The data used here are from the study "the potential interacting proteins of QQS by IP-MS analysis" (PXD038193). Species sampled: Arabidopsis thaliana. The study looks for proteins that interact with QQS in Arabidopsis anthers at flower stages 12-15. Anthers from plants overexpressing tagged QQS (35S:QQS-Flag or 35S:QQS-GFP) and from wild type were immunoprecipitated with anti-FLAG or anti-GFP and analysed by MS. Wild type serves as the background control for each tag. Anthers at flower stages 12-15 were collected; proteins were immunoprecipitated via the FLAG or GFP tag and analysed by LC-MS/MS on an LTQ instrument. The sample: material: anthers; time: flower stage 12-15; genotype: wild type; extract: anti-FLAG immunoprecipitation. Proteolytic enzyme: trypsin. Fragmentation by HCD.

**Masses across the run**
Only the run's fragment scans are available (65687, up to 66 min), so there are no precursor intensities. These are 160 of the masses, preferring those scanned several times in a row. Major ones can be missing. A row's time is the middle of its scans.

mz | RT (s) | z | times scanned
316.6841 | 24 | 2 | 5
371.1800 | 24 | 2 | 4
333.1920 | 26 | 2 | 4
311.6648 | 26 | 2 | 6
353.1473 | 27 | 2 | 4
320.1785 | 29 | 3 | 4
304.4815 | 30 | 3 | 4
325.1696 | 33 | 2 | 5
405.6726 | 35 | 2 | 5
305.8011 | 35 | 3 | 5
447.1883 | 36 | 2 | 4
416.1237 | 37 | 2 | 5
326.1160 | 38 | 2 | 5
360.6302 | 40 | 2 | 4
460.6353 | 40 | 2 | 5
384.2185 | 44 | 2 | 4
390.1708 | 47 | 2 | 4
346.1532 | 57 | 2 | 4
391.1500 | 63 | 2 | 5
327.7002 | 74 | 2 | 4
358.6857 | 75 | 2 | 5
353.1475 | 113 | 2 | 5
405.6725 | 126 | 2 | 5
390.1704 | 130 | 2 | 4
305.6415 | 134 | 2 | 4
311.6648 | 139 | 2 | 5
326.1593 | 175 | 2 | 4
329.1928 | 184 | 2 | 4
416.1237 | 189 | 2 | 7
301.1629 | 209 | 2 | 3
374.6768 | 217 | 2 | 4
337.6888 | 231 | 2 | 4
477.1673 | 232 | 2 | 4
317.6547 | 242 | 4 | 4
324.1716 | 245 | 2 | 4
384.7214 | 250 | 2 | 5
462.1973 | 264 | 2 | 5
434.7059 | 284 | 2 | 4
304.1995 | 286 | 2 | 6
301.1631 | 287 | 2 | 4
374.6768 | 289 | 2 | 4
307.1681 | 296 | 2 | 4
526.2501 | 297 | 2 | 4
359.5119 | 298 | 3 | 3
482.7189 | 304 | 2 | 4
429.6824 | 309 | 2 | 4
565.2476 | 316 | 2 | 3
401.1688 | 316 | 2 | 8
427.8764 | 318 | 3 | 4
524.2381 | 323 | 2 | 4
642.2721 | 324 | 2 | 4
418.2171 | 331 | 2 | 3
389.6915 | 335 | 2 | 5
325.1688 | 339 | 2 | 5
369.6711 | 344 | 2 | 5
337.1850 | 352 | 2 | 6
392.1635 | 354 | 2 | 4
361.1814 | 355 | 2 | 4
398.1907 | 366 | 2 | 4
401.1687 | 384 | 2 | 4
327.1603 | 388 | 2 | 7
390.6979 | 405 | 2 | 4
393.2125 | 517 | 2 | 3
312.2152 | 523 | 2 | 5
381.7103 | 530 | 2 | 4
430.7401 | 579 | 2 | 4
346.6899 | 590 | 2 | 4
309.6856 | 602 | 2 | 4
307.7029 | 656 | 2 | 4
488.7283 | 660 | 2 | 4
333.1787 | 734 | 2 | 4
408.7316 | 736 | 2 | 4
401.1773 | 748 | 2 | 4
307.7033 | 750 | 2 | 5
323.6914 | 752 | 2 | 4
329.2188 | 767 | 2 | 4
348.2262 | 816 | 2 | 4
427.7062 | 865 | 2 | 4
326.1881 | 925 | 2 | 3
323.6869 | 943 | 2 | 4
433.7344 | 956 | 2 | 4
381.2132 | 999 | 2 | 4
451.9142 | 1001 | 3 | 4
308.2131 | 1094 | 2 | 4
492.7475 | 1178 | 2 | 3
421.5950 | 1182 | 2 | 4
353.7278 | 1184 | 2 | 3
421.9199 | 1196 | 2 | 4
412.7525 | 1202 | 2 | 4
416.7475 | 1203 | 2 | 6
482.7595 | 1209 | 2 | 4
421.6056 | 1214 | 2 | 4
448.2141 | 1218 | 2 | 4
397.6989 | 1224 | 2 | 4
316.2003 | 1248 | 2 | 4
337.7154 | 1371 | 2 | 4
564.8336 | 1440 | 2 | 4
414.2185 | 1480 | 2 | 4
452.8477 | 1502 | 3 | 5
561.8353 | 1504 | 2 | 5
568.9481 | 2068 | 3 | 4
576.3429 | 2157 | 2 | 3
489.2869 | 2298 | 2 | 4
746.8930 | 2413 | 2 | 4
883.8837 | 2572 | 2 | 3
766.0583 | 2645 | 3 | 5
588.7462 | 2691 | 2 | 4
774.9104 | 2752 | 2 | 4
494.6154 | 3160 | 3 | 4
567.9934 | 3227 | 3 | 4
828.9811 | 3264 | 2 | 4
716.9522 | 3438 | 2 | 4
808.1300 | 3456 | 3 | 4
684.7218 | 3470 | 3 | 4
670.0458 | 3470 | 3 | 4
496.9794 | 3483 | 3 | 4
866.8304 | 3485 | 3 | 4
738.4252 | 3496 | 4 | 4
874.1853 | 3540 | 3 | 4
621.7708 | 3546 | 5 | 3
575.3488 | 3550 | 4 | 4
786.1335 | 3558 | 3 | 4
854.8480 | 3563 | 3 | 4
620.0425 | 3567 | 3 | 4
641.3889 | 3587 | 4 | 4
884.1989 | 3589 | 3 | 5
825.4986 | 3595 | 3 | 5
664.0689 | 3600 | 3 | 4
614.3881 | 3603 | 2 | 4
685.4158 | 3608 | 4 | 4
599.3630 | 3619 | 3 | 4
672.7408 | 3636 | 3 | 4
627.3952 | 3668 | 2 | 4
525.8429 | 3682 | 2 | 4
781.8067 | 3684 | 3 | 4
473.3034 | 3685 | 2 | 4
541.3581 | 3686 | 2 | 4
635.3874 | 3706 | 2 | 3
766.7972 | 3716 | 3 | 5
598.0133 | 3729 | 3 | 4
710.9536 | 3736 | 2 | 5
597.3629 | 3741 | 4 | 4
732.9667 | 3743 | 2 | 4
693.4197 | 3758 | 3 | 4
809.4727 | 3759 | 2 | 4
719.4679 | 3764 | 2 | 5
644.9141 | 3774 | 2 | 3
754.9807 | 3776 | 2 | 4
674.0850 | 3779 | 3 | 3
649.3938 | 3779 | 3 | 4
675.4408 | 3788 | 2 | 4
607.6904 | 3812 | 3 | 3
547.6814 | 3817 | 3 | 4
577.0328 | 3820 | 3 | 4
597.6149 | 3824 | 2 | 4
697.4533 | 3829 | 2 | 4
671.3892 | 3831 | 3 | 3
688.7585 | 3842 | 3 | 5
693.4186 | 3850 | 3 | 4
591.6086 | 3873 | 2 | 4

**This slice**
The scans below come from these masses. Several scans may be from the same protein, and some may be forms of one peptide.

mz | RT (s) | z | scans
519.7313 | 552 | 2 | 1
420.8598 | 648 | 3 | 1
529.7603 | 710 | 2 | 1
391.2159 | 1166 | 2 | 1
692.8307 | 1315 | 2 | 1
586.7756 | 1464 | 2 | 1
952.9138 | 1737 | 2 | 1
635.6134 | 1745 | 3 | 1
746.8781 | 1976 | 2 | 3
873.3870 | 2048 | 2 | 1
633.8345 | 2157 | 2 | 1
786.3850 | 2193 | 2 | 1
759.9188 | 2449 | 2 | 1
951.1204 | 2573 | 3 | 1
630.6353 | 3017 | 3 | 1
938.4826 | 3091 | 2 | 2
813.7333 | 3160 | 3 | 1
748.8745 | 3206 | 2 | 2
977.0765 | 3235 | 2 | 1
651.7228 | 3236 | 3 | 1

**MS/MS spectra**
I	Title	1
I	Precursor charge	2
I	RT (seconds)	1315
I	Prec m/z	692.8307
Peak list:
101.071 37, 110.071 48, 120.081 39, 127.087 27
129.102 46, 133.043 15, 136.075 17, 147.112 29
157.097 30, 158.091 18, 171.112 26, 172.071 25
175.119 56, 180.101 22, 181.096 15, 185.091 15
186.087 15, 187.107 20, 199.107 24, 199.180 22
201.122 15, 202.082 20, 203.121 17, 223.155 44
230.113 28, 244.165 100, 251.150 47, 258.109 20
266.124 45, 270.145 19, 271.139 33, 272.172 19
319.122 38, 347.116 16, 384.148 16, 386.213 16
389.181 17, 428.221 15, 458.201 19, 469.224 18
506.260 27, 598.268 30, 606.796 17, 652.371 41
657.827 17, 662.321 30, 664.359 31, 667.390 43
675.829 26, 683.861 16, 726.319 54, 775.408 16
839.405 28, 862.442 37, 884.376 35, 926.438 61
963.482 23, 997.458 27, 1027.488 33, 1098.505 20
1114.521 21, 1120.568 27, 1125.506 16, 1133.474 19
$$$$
Explained peaks: {"y1 +R": 175.119, "y3 +M[Oxidation]F": 469.224, "y4 +E": 598.268, "y5 +Q": 726.319, "y6 +I": 839.405, "y7 +S": 926.438, "y8 +T": 1027.488, "y9 +S": 1114.521, "b2 +VG": 157.097, "b3 +N": 271.139, "y1-NH3": 158.091, "y5-CH4SO": 662.321, "y6-CH4SO": 775.408, "y7-CH4SO": 862.442, "y8-CH4SO": 963.482, "a2": 129.102, "Imm-Q": 101.071, "Imm-F": 120.081}
Top hit: VGNSTSIQEM[Oxidation]FR
Certainty: 99%

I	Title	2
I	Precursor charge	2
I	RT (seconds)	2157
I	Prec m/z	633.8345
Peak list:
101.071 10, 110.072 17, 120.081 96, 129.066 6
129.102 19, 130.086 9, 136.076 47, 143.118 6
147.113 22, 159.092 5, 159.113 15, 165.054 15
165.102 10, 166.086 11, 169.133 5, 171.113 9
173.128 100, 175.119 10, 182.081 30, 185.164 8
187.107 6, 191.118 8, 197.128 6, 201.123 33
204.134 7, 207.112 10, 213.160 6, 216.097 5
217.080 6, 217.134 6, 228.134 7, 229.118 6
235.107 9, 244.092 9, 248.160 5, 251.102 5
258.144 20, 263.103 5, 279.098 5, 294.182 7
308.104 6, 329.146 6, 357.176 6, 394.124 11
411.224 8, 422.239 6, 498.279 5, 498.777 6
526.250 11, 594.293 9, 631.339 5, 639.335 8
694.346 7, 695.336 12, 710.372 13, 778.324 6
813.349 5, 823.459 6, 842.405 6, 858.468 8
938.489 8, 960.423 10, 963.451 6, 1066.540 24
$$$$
Explained peaks: {"y1 +K": 147.113, "y2 +T": 248.160, "y3 +Y": 411.224, "y4 +D": 526.250, "y5 +I": 639.335, "y6 +A": 710.372, "y7 +L": 823.459, "y8 +D": 938.489, "y10 +GA": 1066.540, "b2 +SL": 201.123, "b3 +G": 258.144, "y1-H2O": 129.102, "y1-NH3": 130.086, "a2": 173.128, "int. GAD": 244.092, "int. LGAD": 357.176, "Imm-Y": 136.076}
Top hit: SLGADLAIDYTK
Certainty: 99%

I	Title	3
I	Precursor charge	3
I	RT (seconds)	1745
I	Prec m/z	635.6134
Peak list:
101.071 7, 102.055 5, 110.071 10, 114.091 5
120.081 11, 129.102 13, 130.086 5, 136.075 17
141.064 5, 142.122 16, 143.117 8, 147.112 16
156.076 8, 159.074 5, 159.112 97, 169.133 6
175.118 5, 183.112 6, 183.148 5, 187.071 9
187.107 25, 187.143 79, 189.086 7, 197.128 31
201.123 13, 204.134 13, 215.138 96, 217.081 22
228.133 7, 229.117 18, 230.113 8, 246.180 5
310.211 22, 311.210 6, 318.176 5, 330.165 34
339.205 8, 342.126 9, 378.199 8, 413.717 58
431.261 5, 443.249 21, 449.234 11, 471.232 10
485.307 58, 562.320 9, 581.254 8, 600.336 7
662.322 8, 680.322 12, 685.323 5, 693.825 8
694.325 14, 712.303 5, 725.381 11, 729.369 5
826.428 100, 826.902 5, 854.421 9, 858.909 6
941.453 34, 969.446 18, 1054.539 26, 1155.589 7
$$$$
Explained peaks: {"y1 +K": 147.112, "y6": 712.303, "y1-H2O": 129.102, "y1-NH3": 130.086, "Imm-Q": 101.071, "Imm-E": 102.055, "Imm-F": 120.081, "Imm-Y": 136.075}
Top hit: C[Carbamidomethyl]SQGIQVQEYSGNFC[Carbamidomethyl]K
Certainty: 60%
Other possibilities: something else (40%)
Apparently also in the isolation window: ITLDPEDPAAVK [z=2] - b2 215.138, y2 246.180, b4 443.249, y5 485.307, y6 600.336, y8 826.428, y9 941.453, y10 1054.539, y11 1155.589

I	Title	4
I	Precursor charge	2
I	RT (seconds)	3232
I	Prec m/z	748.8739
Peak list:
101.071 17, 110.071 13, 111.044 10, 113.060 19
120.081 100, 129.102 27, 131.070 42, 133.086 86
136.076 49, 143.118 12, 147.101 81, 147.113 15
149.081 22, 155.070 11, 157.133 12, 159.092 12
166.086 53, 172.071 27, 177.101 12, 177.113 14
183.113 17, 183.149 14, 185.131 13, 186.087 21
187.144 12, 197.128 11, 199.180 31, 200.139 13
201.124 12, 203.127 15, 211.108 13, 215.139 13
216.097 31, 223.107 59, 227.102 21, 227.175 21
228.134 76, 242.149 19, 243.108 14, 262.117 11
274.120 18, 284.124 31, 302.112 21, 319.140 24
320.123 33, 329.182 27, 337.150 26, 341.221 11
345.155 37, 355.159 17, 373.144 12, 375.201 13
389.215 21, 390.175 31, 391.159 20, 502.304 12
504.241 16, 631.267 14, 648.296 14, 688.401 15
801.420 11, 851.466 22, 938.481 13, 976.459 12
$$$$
Explained peaks: {"y1 +F": 166.086, "y2 +G": 223.107, "y3 +N": 337.150, "b2 +IN": 228.134, "b3 +F": 375.201, "b6 +GDT": 648.296, "y3-H2O": 319.140, "y3-NH3": 320.123, "y4-H2O": 390.175, "y4-NH3": 391.159, "y5-NH3": 504.241, "b2-NH3": 211.108, "b6-NH3": 631.267, "a2": 200.139, "int. ANG": 243.108, "int. LSQ": 329.182, "Imm-Q": 101.071, "Imm-F": 120.081}
Top hit: INFGDTLSQIANGF
Certainty: 99%

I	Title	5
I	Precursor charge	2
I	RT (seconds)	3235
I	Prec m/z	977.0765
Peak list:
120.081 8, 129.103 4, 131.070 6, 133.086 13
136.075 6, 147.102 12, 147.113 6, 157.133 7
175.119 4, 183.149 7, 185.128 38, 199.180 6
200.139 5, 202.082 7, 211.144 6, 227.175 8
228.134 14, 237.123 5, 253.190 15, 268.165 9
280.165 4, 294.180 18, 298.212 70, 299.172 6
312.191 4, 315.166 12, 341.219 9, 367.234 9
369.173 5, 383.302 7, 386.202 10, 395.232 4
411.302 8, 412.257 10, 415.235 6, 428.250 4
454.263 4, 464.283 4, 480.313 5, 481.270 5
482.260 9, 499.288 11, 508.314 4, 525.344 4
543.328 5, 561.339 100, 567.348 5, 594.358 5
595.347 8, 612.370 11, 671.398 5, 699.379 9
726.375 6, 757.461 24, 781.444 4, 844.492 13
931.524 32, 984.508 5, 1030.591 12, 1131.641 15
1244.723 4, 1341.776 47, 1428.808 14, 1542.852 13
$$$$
Explained peaks: {"y1 +K": 147.113, "y2 +F": 294.180, "y4 +GL": 464.283, "y5 +P": 561.339, "y7 +PV": 757.461, "y8 +S": 844.492, "y9 +S": 931.524, "y10 +V": 1030.591, "y11 +T": 1131.641, "y12 +L": 1244.723, "y13 +P": 1341.776, "y13++": 671.398, "y14 +S": 1428.808, "y15 +N": 1542.852, "b2 +LA": 185.128, "b3 +I": 298.212, "b5 +LN": 525.344, "b6 +S": 612.370, "y1-H2O": 129.103, "b5-NH3": 508.314, "b6-H2O": 594.358, "b6-NH3": 595.347, "a2": 157.133, "int. PL-CO": 183.149, "int. IL-CO": 199.180, "int. LN-CO": 200.139, "int. NS": 202.082, "int. PL": 211.144, "int. IL": 227.175, "int. LN": 228.134, "int. PGL": 268.165, "int. PLT": 312.191, "int. LNS": 315.166, "int. ILN": 341.219, "int. VPGL": 367.234, "int. AILN": 412.257, "int. PGLF": 415.235, "int. ILNS": 428.250, "Imm-F": 120.081}
Top hit: LAILNSPLTVSSPVPGLFK
Certainty: 99%

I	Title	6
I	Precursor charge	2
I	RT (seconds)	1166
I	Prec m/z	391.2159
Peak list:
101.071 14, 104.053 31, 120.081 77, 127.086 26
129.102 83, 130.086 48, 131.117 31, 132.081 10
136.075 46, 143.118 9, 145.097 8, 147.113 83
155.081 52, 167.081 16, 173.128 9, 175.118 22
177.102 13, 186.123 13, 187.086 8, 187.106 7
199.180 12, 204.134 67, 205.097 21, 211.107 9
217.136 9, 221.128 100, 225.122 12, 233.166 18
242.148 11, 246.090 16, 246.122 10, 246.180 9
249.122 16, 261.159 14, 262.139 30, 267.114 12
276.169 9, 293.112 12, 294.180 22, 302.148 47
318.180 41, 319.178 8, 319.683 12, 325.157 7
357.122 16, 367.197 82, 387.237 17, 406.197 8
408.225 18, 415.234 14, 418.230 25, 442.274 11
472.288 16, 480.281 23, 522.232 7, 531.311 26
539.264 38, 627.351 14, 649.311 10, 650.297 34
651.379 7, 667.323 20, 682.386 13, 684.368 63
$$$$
Explained peaks: {"y1 +K": 147.113, "y2 +G": 204.134, "y3 +Y": 367.197, "y4 +I": 480.281, "y5 +F": 627.351, "y6 +G": 684.368, "b2 +PG": 155.081, "b3 +F": 302.148, "b4 +I": 415.234, "y1-H2O": 129.102, "y1-NH3": 130.086, "y2-H2O": 186.123, "y2-NH3": 187.106, "a2": 127.086, "a4": 387.237, "int. GF-CO": 177.102, "int. GF": 205.097, "int. FI-CO": 233.166, "int. FI": 261.159, "int. GFI": 318.180, "Imm-F": 120.081, "Imm-Y": 136.075}
Top hit: PGFIYGK
Certainty: 99%

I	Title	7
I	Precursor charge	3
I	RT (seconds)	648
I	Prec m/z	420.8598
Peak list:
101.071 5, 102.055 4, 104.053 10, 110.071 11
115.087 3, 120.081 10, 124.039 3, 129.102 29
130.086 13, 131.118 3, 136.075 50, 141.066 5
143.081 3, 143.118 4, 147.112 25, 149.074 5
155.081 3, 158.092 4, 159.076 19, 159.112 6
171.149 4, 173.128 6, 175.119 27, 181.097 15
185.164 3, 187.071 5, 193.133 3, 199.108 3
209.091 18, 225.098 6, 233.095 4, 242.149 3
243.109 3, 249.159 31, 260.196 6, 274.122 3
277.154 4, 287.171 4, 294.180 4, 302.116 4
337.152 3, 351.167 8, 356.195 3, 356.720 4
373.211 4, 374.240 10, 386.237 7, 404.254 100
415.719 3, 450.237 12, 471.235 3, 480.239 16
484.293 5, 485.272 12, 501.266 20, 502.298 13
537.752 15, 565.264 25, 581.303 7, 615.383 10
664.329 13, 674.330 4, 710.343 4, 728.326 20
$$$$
Explained peaks: {"y1 +R": 175.119, "y5": 674.330, "y6++ +R": 415.719, "y7++ +E": 480.239, "y8++ +D": 537.752, "b2 +DA": 187.071, "y1-NH3": 158.092, "y7-H2O++": 471.235, "a2": 159.076, "Imm-E": 102.055}
Top hit: DADERPELC[Carbamidomethyl]R
Certainty: 90%

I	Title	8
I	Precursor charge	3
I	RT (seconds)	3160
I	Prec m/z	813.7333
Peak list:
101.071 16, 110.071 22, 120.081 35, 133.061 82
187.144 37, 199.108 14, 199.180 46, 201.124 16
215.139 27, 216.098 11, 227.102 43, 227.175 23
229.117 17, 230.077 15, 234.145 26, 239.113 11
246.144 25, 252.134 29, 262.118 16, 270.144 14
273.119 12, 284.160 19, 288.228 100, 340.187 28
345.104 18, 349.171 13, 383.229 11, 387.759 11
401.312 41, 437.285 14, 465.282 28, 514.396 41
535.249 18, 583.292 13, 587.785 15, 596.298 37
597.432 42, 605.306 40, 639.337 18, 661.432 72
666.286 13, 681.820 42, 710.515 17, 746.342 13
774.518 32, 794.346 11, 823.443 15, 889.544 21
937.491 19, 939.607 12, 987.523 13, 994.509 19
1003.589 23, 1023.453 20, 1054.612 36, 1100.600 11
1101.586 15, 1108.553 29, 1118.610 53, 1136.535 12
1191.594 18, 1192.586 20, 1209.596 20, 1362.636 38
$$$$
Explained peaks: {"y2 +SK": 234.145, "y3 +D": 349.171, "y4 +W": 535.249, "y5 +M": 666.286, "y6 +Q": 794.346, "y8 +TQ": 1023.453, "y9 +L": 1136.535, "y11 +PE": 1362.636, "y11++": 681.820, "y20++": 1191.594, "b3 +GSQ": 273.119, "b7-H2O": 746.342, "Imm-Q": 101.071}
Top hit: GSQQYISLTVPELTQQMWDSK
Certainty: 90%

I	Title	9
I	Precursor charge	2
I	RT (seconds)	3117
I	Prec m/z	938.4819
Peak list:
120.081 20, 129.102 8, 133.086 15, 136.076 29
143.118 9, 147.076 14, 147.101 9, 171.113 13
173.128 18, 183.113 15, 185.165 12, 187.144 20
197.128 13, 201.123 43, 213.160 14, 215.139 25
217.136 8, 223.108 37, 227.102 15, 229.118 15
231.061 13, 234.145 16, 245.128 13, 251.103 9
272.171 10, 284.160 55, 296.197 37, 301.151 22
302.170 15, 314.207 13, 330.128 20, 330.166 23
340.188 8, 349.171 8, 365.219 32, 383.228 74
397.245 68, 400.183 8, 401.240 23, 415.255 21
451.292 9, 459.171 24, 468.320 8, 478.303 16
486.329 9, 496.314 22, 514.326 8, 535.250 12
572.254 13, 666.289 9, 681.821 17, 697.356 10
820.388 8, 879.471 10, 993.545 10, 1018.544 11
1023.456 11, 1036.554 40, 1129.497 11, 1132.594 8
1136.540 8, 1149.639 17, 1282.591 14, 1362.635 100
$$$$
Compared with scan 8, this peptide measures about 563.23 Da lighter. Recurring here: scan 8's y2, y3, y4, y5, y8, y9, y11 and y11++.
Explained peaks: {"y2 +SK": 234.145, "y3 +D": 349.171, "y4 +W": 535.250, "y5 +M": 666.289, "y8 +TQQ": 1023.456, "y9 +L": 1136.540, "y11 +PE": 1362.635, "y11++": 681.821, "b2 +IS": 201.123, "b3 +L": 314.207, "b4 +T": 415.255, "b5 +V": 514.326, "y1-H2O": 129.102, "b2-H2O": 183.113, "b3-H2O": 296.197, "b4-H2O": 397.245, "b5-H2O": 496.314, "a2": 173.128, "a5": 486.329, "int. SLT-H2O": 284.160, "int. SLT": 302.170, "int. PEL": 340.188, "int. SLTV": 401.240, "int. PELTQQ": 697.356}
Top hit: ISLTVPELTQQMWDSK
Certainty: 99%

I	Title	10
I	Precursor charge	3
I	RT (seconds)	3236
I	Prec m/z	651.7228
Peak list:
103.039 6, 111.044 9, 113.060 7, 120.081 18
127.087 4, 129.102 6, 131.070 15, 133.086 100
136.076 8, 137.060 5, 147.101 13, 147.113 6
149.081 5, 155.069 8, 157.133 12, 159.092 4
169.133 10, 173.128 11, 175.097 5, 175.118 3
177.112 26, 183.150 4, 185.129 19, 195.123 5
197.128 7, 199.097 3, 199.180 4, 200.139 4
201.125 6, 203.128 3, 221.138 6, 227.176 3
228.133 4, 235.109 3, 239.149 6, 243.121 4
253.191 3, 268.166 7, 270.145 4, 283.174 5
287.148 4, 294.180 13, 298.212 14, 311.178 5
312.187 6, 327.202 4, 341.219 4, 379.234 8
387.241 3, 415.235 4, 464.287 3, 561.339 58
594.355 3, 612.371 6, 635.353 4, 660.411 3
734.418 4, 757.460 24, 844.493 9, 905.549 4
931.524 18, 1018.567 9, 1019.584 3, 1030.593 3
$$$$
The same neutral mass as scan 5, at another charge and at about the same time. Shared peaks include that scan's y1, y2, y4, y5, y7, y8, y9 and y10.
Explained peaks: {"y1 +K": 147.113, "y2 +F": 294.180, "y4 +GL": 464.287, "y5 +P": 561.339, "y6 +V": 660.411, "y7 +P": 757.460, "y7++": 379.234, "y8 +S": 844.493, "y9 +S": 931.524, "y10 +V": 1030.593, "b2 +LA": 185.129, "b3 +I": 298.212, "b6 +LNS": 612.371, "y1-H2O": 129.102, "b9-H2O": 905.549, "a2": 157.133, "int. PGL": 268.166, "int. ILN": 341.219, "int. PGLF": 415.235, "Imm-F": 120.081}
Top hit: LAILNSPLTVSSPVPGLFK
Certainty: 99%

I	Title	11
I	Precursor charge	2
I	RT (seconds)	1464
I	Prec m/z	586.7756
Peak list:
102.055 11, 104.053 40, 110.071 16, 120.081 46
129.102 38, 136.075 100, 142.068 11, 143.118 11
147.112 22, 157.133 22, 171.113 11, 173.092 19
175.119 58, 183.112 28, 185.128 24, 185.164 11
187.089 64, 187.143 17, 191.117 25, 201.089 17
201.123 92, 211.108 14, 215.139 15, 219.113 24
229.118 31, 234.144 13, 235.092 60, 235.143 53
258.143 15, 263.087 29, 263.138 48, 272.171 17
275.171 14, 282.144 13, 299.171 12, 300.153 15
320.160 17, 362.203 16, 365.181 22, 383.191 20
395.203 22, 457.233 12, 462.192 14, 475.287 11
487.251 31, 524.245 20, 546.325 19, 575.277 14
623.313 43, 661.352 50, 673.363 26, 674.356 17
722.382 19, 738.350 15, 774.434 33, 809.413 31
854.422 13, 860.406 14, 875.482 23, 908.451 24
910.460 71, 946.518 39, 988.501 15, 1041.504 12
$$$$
Explained peaks: {"y1 +R": 175.119, "y3 +GY": 395.203, "y4 +E": 524.245, "y5 +V": 623.313, "y6 +V": 722.382, "y7 +S": 809.413, "y8 +T": 910.460, "y9 +M": 1041.504, "b2 +MM": 263.087, "a2": 235.092, "Imm-E": 102.055, "Imm-M": 104.053, "Imm-Y": 136.075}
Top hit: MMTSVVEGYR
Certainty: 99%

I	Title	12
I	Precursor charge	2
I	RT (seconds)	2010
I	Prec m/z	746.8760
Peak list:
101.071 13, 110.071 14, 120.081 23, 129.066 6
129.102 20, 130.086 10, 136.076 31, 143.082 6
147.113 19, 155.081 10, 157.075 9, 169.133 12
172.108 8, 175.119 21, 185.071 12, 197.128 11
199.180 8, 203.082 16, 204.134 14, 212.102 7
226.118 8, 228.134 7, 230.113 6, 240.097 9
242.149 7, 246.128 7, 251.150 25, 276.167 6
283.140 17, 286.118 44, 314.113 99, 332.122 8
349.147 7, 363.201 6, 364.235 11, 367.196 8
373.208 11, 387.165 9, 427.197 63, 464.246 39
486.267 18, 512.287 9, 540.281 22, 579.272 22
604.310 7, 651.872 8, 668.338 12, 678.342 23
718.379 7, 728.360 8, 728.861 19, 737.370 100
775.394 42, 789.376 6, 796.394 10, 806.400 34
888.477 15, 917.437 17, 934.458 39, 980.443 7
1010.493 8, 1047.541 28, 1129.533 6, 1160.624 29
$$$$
Explained peaks: {"y1 +K": 147.113, "y4 +PNQ": 486.267, "y9": 1129.533, "b2 +LH": 251.150, "b3 +I": 364.235, "y1-H2O": 129.102, "y1-NH3": 130.086, "Imm-Q": 101.071, "Imm-H": 110.071}
Top hit: LHIWNDLDPNQK
Certainty: 90%

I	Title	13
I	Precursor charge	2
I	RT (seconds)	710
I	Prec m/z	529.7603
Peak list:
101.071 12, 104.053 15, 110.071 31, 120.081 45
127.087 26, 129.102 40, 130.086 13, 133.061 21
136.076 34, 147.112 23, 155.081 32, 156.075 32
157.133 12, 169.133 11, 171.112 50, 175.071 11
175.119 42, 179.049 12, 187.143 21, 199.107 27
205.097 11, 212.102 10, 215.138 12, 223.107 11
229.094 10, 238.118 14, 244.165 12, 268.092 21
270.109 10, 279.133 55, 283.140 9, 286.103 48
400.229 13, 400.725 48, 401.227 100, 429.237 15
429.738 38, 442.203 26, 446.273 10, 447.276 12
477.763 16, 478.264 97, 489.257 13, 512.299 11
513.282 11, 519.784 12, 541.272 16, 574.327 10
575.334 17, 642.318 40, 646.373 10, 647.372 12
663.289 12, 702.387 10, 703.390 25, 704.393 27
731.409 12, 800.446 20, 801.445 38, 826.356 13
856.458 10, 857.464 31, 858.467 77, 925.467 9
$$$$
Explained peaks: {"y1 +H": 156.075, "y4 +GTQ": 442.203, "y5 +V": 541.272, "y6 +T": 642.318, "y8 +TI": 856.458, "y9-H2O": 925.467, "b3-H2O": 286.103, "a2": 175.071, "Imm-Q": 101.071, "Imm-H": 110.071}
Top hit: DSTITVGTQH
Certainty: 85%
Other possibilities: something else (15%)

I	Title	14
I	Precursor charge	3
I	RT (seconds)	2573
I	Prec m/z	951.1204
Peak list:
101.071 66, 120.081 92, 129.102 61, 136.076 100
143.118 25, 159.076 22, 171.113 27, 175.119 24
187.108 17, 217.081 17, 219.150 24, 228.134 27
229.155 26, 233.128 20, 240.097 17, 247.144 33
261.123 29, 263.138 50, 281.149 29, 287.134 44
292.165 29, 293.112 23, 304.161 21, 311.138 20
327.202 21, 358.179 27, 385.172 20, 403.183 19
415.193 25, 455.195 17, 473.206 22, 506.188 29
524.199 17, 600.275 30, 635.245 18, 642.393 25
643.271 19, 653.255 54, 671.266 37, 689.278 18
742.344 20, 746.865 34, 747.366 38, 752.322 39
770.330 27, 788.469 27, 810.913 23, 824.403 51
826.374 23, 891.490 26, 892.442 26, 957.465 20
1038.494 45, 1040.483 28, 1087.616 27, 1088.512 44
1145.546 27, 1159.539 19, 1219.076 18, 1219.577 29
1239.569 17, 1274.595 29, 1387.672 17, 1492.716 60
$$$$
Explained peaks: {"y1 +R": 175.119, "y9": 1040.483, "y11 +AQ": 1239.569, "y14 +PGV": 1492.716, "y14++": 746.865, "y15++ +K": 810.913, "y16++ +Y": 892.442, "y18++ +YE": 1038.494, "y20++ +DV": 1145.546, "y21++ +F": 1219.076, "b2 +TG": 159.076, "b3 +Q": 287.134, "b4 +Q": 415.193, "y22-NH3++": 1274.595, "int. GVA": 228.134, "Imm-Q": 101.071, "Imm-F": 120.081, "Imm-Y": 136.076, "y14++ isotope": 747.366, "y21++ isotope": 1219.577}
Top hit: TGQQFDVYEYKPGVAQGGTYEWTAR
Certainty: 90%

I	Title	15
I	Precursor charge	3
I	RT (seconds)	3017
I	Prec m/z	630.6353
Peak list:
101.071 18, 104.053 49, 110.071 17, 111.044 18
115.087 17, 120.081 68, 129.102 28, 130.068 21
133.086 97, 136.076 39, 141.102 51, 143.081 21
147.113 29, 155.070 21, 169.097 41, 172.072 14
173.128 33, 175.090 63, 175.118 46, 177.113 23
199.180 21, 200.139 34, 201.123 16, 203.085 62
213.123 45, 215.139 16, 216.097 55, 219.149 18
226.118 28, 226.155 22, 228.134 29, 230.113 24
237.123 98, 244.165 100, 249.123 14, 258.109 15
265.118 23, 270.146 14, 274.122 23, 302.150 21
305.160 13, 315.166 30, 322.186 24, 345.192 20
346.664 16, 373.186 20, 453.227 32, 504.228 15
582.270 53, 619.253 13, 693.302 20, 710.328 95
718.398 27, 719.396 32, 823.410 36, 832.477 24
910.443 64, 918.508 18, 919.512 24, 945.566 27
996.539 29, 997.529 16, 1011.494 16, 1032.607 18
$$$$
Explained peaks: {"y1 +R": 175.118, "y2 +F": 322.186, "y3 +M": 453.227, "y4 +E": 582.270, "y5 +Q": 710.328, "y6 +I": 823.410, "y7 +S": 910.443, "y8 +T": 1011.494, "b2 +MA": 203.085, "b3 +A": 274.122, "y2-NH3": 305.160, "y5-NH3": 693.302, "y5-H2O++": 346.664, "b5-H2O": 504.228, "a2": 175.090, "Imm-Q": 101.071, "Imm-M": 104.053, "Imm-F": 120.081}
Top hit: MAATFVGNSTSIQEMFR
Certainty: 99%

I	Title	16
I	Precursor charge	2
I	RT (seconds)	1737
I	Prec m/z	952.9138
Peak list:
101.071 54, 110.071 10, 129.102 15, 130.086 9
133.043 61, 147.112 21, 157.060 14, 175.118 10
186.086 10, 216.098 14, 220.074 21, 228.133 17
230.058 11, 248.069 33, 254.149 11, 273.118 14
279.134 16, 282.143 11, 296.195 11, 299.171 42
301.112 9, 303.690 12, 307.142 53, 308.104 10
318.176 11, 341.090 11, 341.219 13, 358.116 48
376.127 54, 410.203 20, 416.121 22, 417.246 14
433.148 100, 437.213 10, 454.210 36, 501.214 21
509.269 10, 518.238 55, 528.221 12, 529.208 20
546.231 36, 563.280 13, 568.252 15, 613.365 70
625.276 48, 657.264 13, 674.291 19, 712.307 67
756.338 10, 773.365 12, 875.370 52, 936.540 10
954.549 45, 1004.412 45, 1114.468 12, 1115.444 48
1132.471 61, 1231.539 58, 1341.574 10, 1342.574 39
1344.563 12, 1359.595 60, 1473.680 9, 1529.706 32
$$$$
Explained peaks: {"y1 +K": 147.112, "y2 +C[Carbamidomethyl]": 307.142, "y3 +F": 454.210, "y4 +N": 568.252, "y5 +G": 625.276, "y6 +S": 712.307, "y7 +Y": 875.370, "y8 +E": 1004.412, "y9 +Q": 1132.471, "y10 +V": 1231.539, "y11 +Q": 1359.595, "y13 +GI": 1529.706, "b2 +C[Carbamidomethyl]S": 248.069, "b3 +Q": 376.127, "b4 +G": 433.148, "b5 +I": 546.231, "b6 +Q": 674.291, "b7 +V": 773.365, "y1-H2O": 129.102, "y1-NH3": 130.086, "y9-H2O": 1114.468, "y9-NH3": 1115.444, "y11-H2O": 1341.574, "y11-NH3": 1342.574, "b2-H2O": 230.058, "b3-H2O": 358.116, "b4-NH3": 416.121, "b5-H2O": 528.221, "b5-NH3": 529.208, "b6-NH3": 657.264, "b7-NH3": 756.338, "a1": 133.043, "a2": 220.074, "a5": 518.238, "int. QG": 186.086, "int. SQ": 216.098, "int. QV": 228.133, "int. SQG": 273.118, "int. QGI": 299.171, "int. FC[Carbamidomethyl]": 308.104, "int. IQV": 341.219, "Imm-Q": 101.071}
Top hit: C[Carbamidomethyl]SQGIQVQEYSGNFC[Carbamidomethyl]K
Certainty: 99%

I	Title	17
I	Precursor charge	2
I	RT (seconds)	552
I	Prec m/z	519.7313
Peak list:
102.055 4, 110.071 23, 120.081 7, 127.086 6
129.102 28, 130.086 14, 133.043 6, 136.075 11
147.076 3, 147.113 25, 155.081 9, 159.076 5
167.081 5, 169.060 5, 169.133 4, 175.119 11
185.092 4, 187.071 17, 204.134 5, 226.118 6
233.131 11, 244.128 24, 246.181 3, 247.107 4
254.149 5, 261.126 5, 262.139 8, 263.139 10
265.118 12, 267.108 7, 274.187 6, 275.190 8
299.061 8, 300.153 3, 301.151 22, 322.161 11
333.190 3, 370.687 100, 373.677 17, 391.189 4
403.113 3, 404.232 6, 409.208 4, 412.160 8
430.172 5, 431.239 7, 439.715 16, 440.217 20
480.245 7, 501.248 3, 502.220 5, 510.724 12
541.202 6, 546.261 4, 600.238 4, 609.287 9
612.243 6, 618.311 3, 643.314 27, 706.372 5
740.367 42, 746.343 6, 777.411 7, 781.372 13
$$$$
Explained peaks: {"y1 +K": 147.113, "y2 +D": 262.139, "y3 +F": 409.208, "y4 +A": 480.245, "y5 +E": 609.287, "y6 +H": 746.343, "y6++": 373.677, "b3 +EYH": 430.172, "y1-H2O": 129.102, "y1-NH3": 130.086, "y2-H2O": 244.128, "b3-H2O": 412.160, "b4-H2O": 541.202, "b5-H2O": 612.243, "a1": 102.055, "a2": 265.118, "parent-H2O++": 510.724, "Imm-H": 110.071, "Imm-F": 120.081, "Imm-Y": 136.075}
Top hit: EYHEAFDK
Certainty: 99%

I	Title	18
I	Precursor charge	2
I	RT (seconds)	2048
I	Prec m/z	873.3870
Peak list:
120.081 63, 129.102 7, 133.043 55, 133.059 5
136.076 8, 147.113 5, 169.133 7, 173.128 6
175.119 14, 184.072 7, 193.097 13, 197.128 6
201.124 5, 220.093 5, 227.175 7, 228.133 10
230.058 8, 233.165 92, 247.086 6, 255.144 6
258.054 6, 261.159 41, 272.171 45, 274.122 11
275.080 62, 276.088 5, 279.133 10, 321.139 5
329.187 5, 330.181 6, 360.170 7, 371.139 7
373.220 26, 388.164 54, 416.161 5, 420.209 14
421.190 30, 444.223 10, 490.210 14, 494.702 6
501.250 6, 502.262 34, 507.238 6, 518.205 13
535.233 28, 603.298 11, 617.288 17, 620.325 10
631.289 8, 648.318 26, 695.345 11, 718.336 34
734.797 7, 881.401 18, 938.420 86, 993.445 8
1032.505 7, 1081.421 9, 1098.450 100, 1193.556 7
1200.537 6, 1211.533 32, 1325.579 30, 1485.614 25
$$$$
Explained peaks: {"y1 +R": 175.119, "y2 +P": 272.171, "y3 +T": 373.220, "y4 +E": 502.262, "y5 +D": 617.288, "y6 +T": 718.336, "y7 +Y": 881.401, "y8 +G": 938.420, "y9 +C[Carbamidomethyl]": 1098.450, "y10 +L": 1211.533, "y11 +N": 1325.579, "y12 +C[Carbamidomethyl]": 1485.614, "b2 +FI": 261.159, "b3 +C[Carbamidomethyl]": 421.190, "b4 +N": 535.233, "b5 +L": 648.318, "y2-NH3": 255.144, "y9-NH3": 1081.421, "y12-NH3++": 734.797, "b4-NH3": 518.205, "b5-NH3": 631.289, "a2": 233.165, "a4": 507.238, "a5": 620.325, "int. NL": 228.133, "int. C[Carbamidomethyl]N-CO": 247.086, "int. IC[Carbamidomethyl]": 274.122, "int. C[Carbamidomethyl]N": 275.080, "int. IC[Carbamidomethyl]N": 388.164, "int. IC[Carbamidomethyl]NL": 501.250, "Imm-F": 120.081, "Imm-C(cam)": 133.043, "Imm-Y": 136.076}
Top hit: FIC[Carbamidomethyl]NLC[Carbamidomethyl]GYTDETPR
Certainty: 99%

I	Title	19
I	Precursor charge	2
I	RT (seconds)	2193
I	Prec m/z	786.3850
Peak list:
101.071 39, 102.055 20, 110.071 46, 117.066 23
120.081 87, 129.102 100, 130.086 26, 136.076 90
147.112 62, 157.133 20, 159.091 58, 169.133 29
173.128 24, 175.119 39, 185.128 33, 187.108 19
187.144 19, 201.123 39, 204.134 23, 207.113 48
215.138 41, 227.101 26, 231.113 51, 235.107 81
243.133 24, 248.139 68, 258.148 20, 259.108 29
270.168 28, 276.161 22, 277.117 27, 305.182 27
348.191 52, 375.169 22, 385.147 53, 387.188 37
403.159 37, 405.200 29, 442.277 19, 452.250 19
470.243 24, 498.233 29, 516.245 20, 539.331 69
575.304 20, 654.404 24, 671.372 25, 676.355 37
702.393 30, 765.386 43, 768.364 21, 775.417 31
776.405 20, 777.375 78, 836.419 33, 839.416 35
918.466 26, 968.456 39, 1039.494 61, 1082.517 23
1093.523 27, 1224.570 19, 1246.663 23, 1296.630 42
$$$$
Explained peaks: {"y1 +K": 147.112, "y3 +EE": 405.200, "y5 +AV": 575.304, "y6 +T": 676.355, "y7 +Y": 839.416, "y8 +E": 968.456, "y9 +A": 1039.494, "b12": 1296.630, "y1-H2O": 129.102, "y1-NH3": 130.086, "y2-H2O": 258.148, "y3-H2O": 387.188, "b2-NH3": 259.108, "b4-NH3": 403.159, "b5-NH3": 516.245, "a1": 101.071, "a2": 248.139, "parent-H2O++": 777.375, "Imm-E": 102.055, "Imm-F": 120.081, "Imm-Y": 136.076}
Top hit: QFGSLAEYTAVEEK
Certainty: 99%

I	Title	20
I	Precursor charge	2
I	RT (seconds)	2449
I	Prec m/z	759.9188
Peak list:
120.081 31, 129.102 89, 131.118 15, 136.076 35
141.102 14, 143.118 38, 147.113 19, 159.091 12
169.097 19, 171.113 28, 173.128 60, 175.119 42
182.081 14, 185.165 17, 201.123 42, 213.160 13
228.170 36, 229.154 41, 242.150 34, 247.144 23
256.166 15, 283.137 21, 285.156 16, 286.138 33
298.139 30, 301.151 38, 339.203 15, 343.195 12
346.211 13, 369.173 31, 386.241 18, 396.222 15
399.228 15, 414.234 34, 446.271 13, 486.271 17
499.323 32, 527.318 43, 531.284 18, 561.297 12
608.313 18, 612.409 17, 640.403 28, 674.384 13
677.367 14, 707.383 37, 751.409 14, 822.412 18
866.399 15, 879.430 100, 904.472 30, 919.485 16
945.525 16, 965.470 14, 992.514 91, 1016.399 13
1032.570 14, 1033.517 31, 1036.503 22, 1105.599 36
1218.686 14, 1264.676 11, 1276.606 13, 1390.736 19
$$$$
Explained peaks: {"y1 +R": 175.119, "y5": 608.313, "y6 +V": 707.383, "y7 +D": 822.412, "y8 +G": 879.430, "y9 +L": 992.514, "y10 +L": 1105.599, "y11 +L": 1218.686, "y13 +GD": 1390.736, "b3 +KGD": 301.151, "b4 +L": 414.234, "b5 +L": 527.318, "b6 +L": 640.403, "b2-NH3": 169.097, "b3-H2O": 283.137, "b4-H2O": 396.222, "a4": 386.241, "a5": 499.323, "a6": 612.409, "parent-NH3++": 751.409, "int. GDL": 286.138, "Imm-F": 120.081}
Top hit: KGDLLLGDVAFQSR
Certainty: 99%

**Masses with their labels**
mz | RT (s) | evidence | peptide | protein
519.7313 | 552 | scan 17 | EYHEAFDK | hypothetical protein (A0A178W824)
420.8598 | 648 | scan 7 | DADERPELC[Carbamidomethyl]R | SEC24B
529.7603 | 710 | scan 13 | DSTITVGTQH | VDAC1
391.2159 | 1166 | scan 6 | PGFIYGK | At1g32220
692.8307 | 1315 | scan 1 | VGNSTSIQEM[Oxidation]FR | TUBB5 (or a close relative)
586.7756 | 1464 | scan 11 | MMTSVVEGYR | ECAP
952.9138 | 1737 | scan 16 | C[Carbamidomethyl]SQGIQVQEYSGNFC[Carbamidomethyl]K | SEC24B (or a close relative)
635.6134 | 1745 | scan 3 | C[Carbamidomethyl]SQGIQVQEYSGNFC[Carbamidomethyl]K (uncertain) | SEC24B (or a close relative), if the peptide is right
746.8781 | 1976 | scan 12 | LHIWNDLDPNQK | S-protein homolog (A0A5S9W8J6)
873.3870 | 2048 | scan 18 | FIC[Carbamidomethyl]NLC[Carbamidomethyl]GYTDETPR | SEC24B
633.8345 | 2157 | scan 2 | SLGADLAIDYTK | AOR
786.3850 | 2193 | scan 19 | QFGSLAEYTAVEEK | AOR
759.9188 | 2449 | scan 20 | KGDLLLGDVAFQSR | VDAC1
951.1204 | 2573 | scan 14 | TGQQFDVYEYKPGVAQGGTYEWTAR | S-protein homolog (A0A5S9W8J6)
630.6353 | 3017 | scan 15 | MAATFVGNSTSIQEMFR | TUBB5
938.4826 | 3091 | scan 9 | ISLTVPELTQQMWDSK | TUBB5
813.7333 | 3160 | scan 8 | GSQQYISLTVPELTQQMWDSK | TUBB5
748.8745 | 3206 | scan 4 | INFGDTLSQIANGF | hypothetical protein (A0A178W824)
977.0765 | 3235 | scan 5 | LAILNSPLTVSSPVPGLFK | hypothetical protein (A0A178W824)
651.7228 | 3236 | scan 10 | LAILNSPLTVSSPVPGLFK | hypothetical protein (A0A178W824)

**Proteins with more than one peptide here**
- Scans 1, 8, 9 and 15: 4 peptides of Tubulin beta-5 chain (TUBB5, P29513). These scans cover residues 278-298 and 364-380 of its 449 residues. 1 of the peptides could also come from a close relative.
- Scans 2 and 19: 2 peptides of NADPH-dependent alkenal/one oxidoreductase, chloroplastic (AOR, Q9ZUC1). These scans cover residues 178-191 and 270-281 of its 386 residues.
- Scans 4, 5, 10 and 17: 3 peptides of hypothetical protein (At1g52510, A0A178W824). These scans cover residues 181-188, 226-244 and 303-316 of its 380 residues.
- Scans 7, 16 and 18: 3 peptides of Protein transport protein SEC24 B (SEC24B, Q9M291). These scans cover residues 453-466, 480-489 and 759-774 of its 1096 residues. 1 of the peptides could also come from a close relative. Scan 3 may belong here too.
- Scans 12 and 14: 2 peptides of S-protein homolog (At1g28305, A0A5S9W8J6). These scans cover residues 26-37 and 89-113 of its 137 residues.
- Scans 13 and 20: 2 peptides of Mitochondrial outer membrane protein porin 1 (VDAC1, Q9SRH5). These scans cover residues 48-61 and 210-219 of its 276 residues.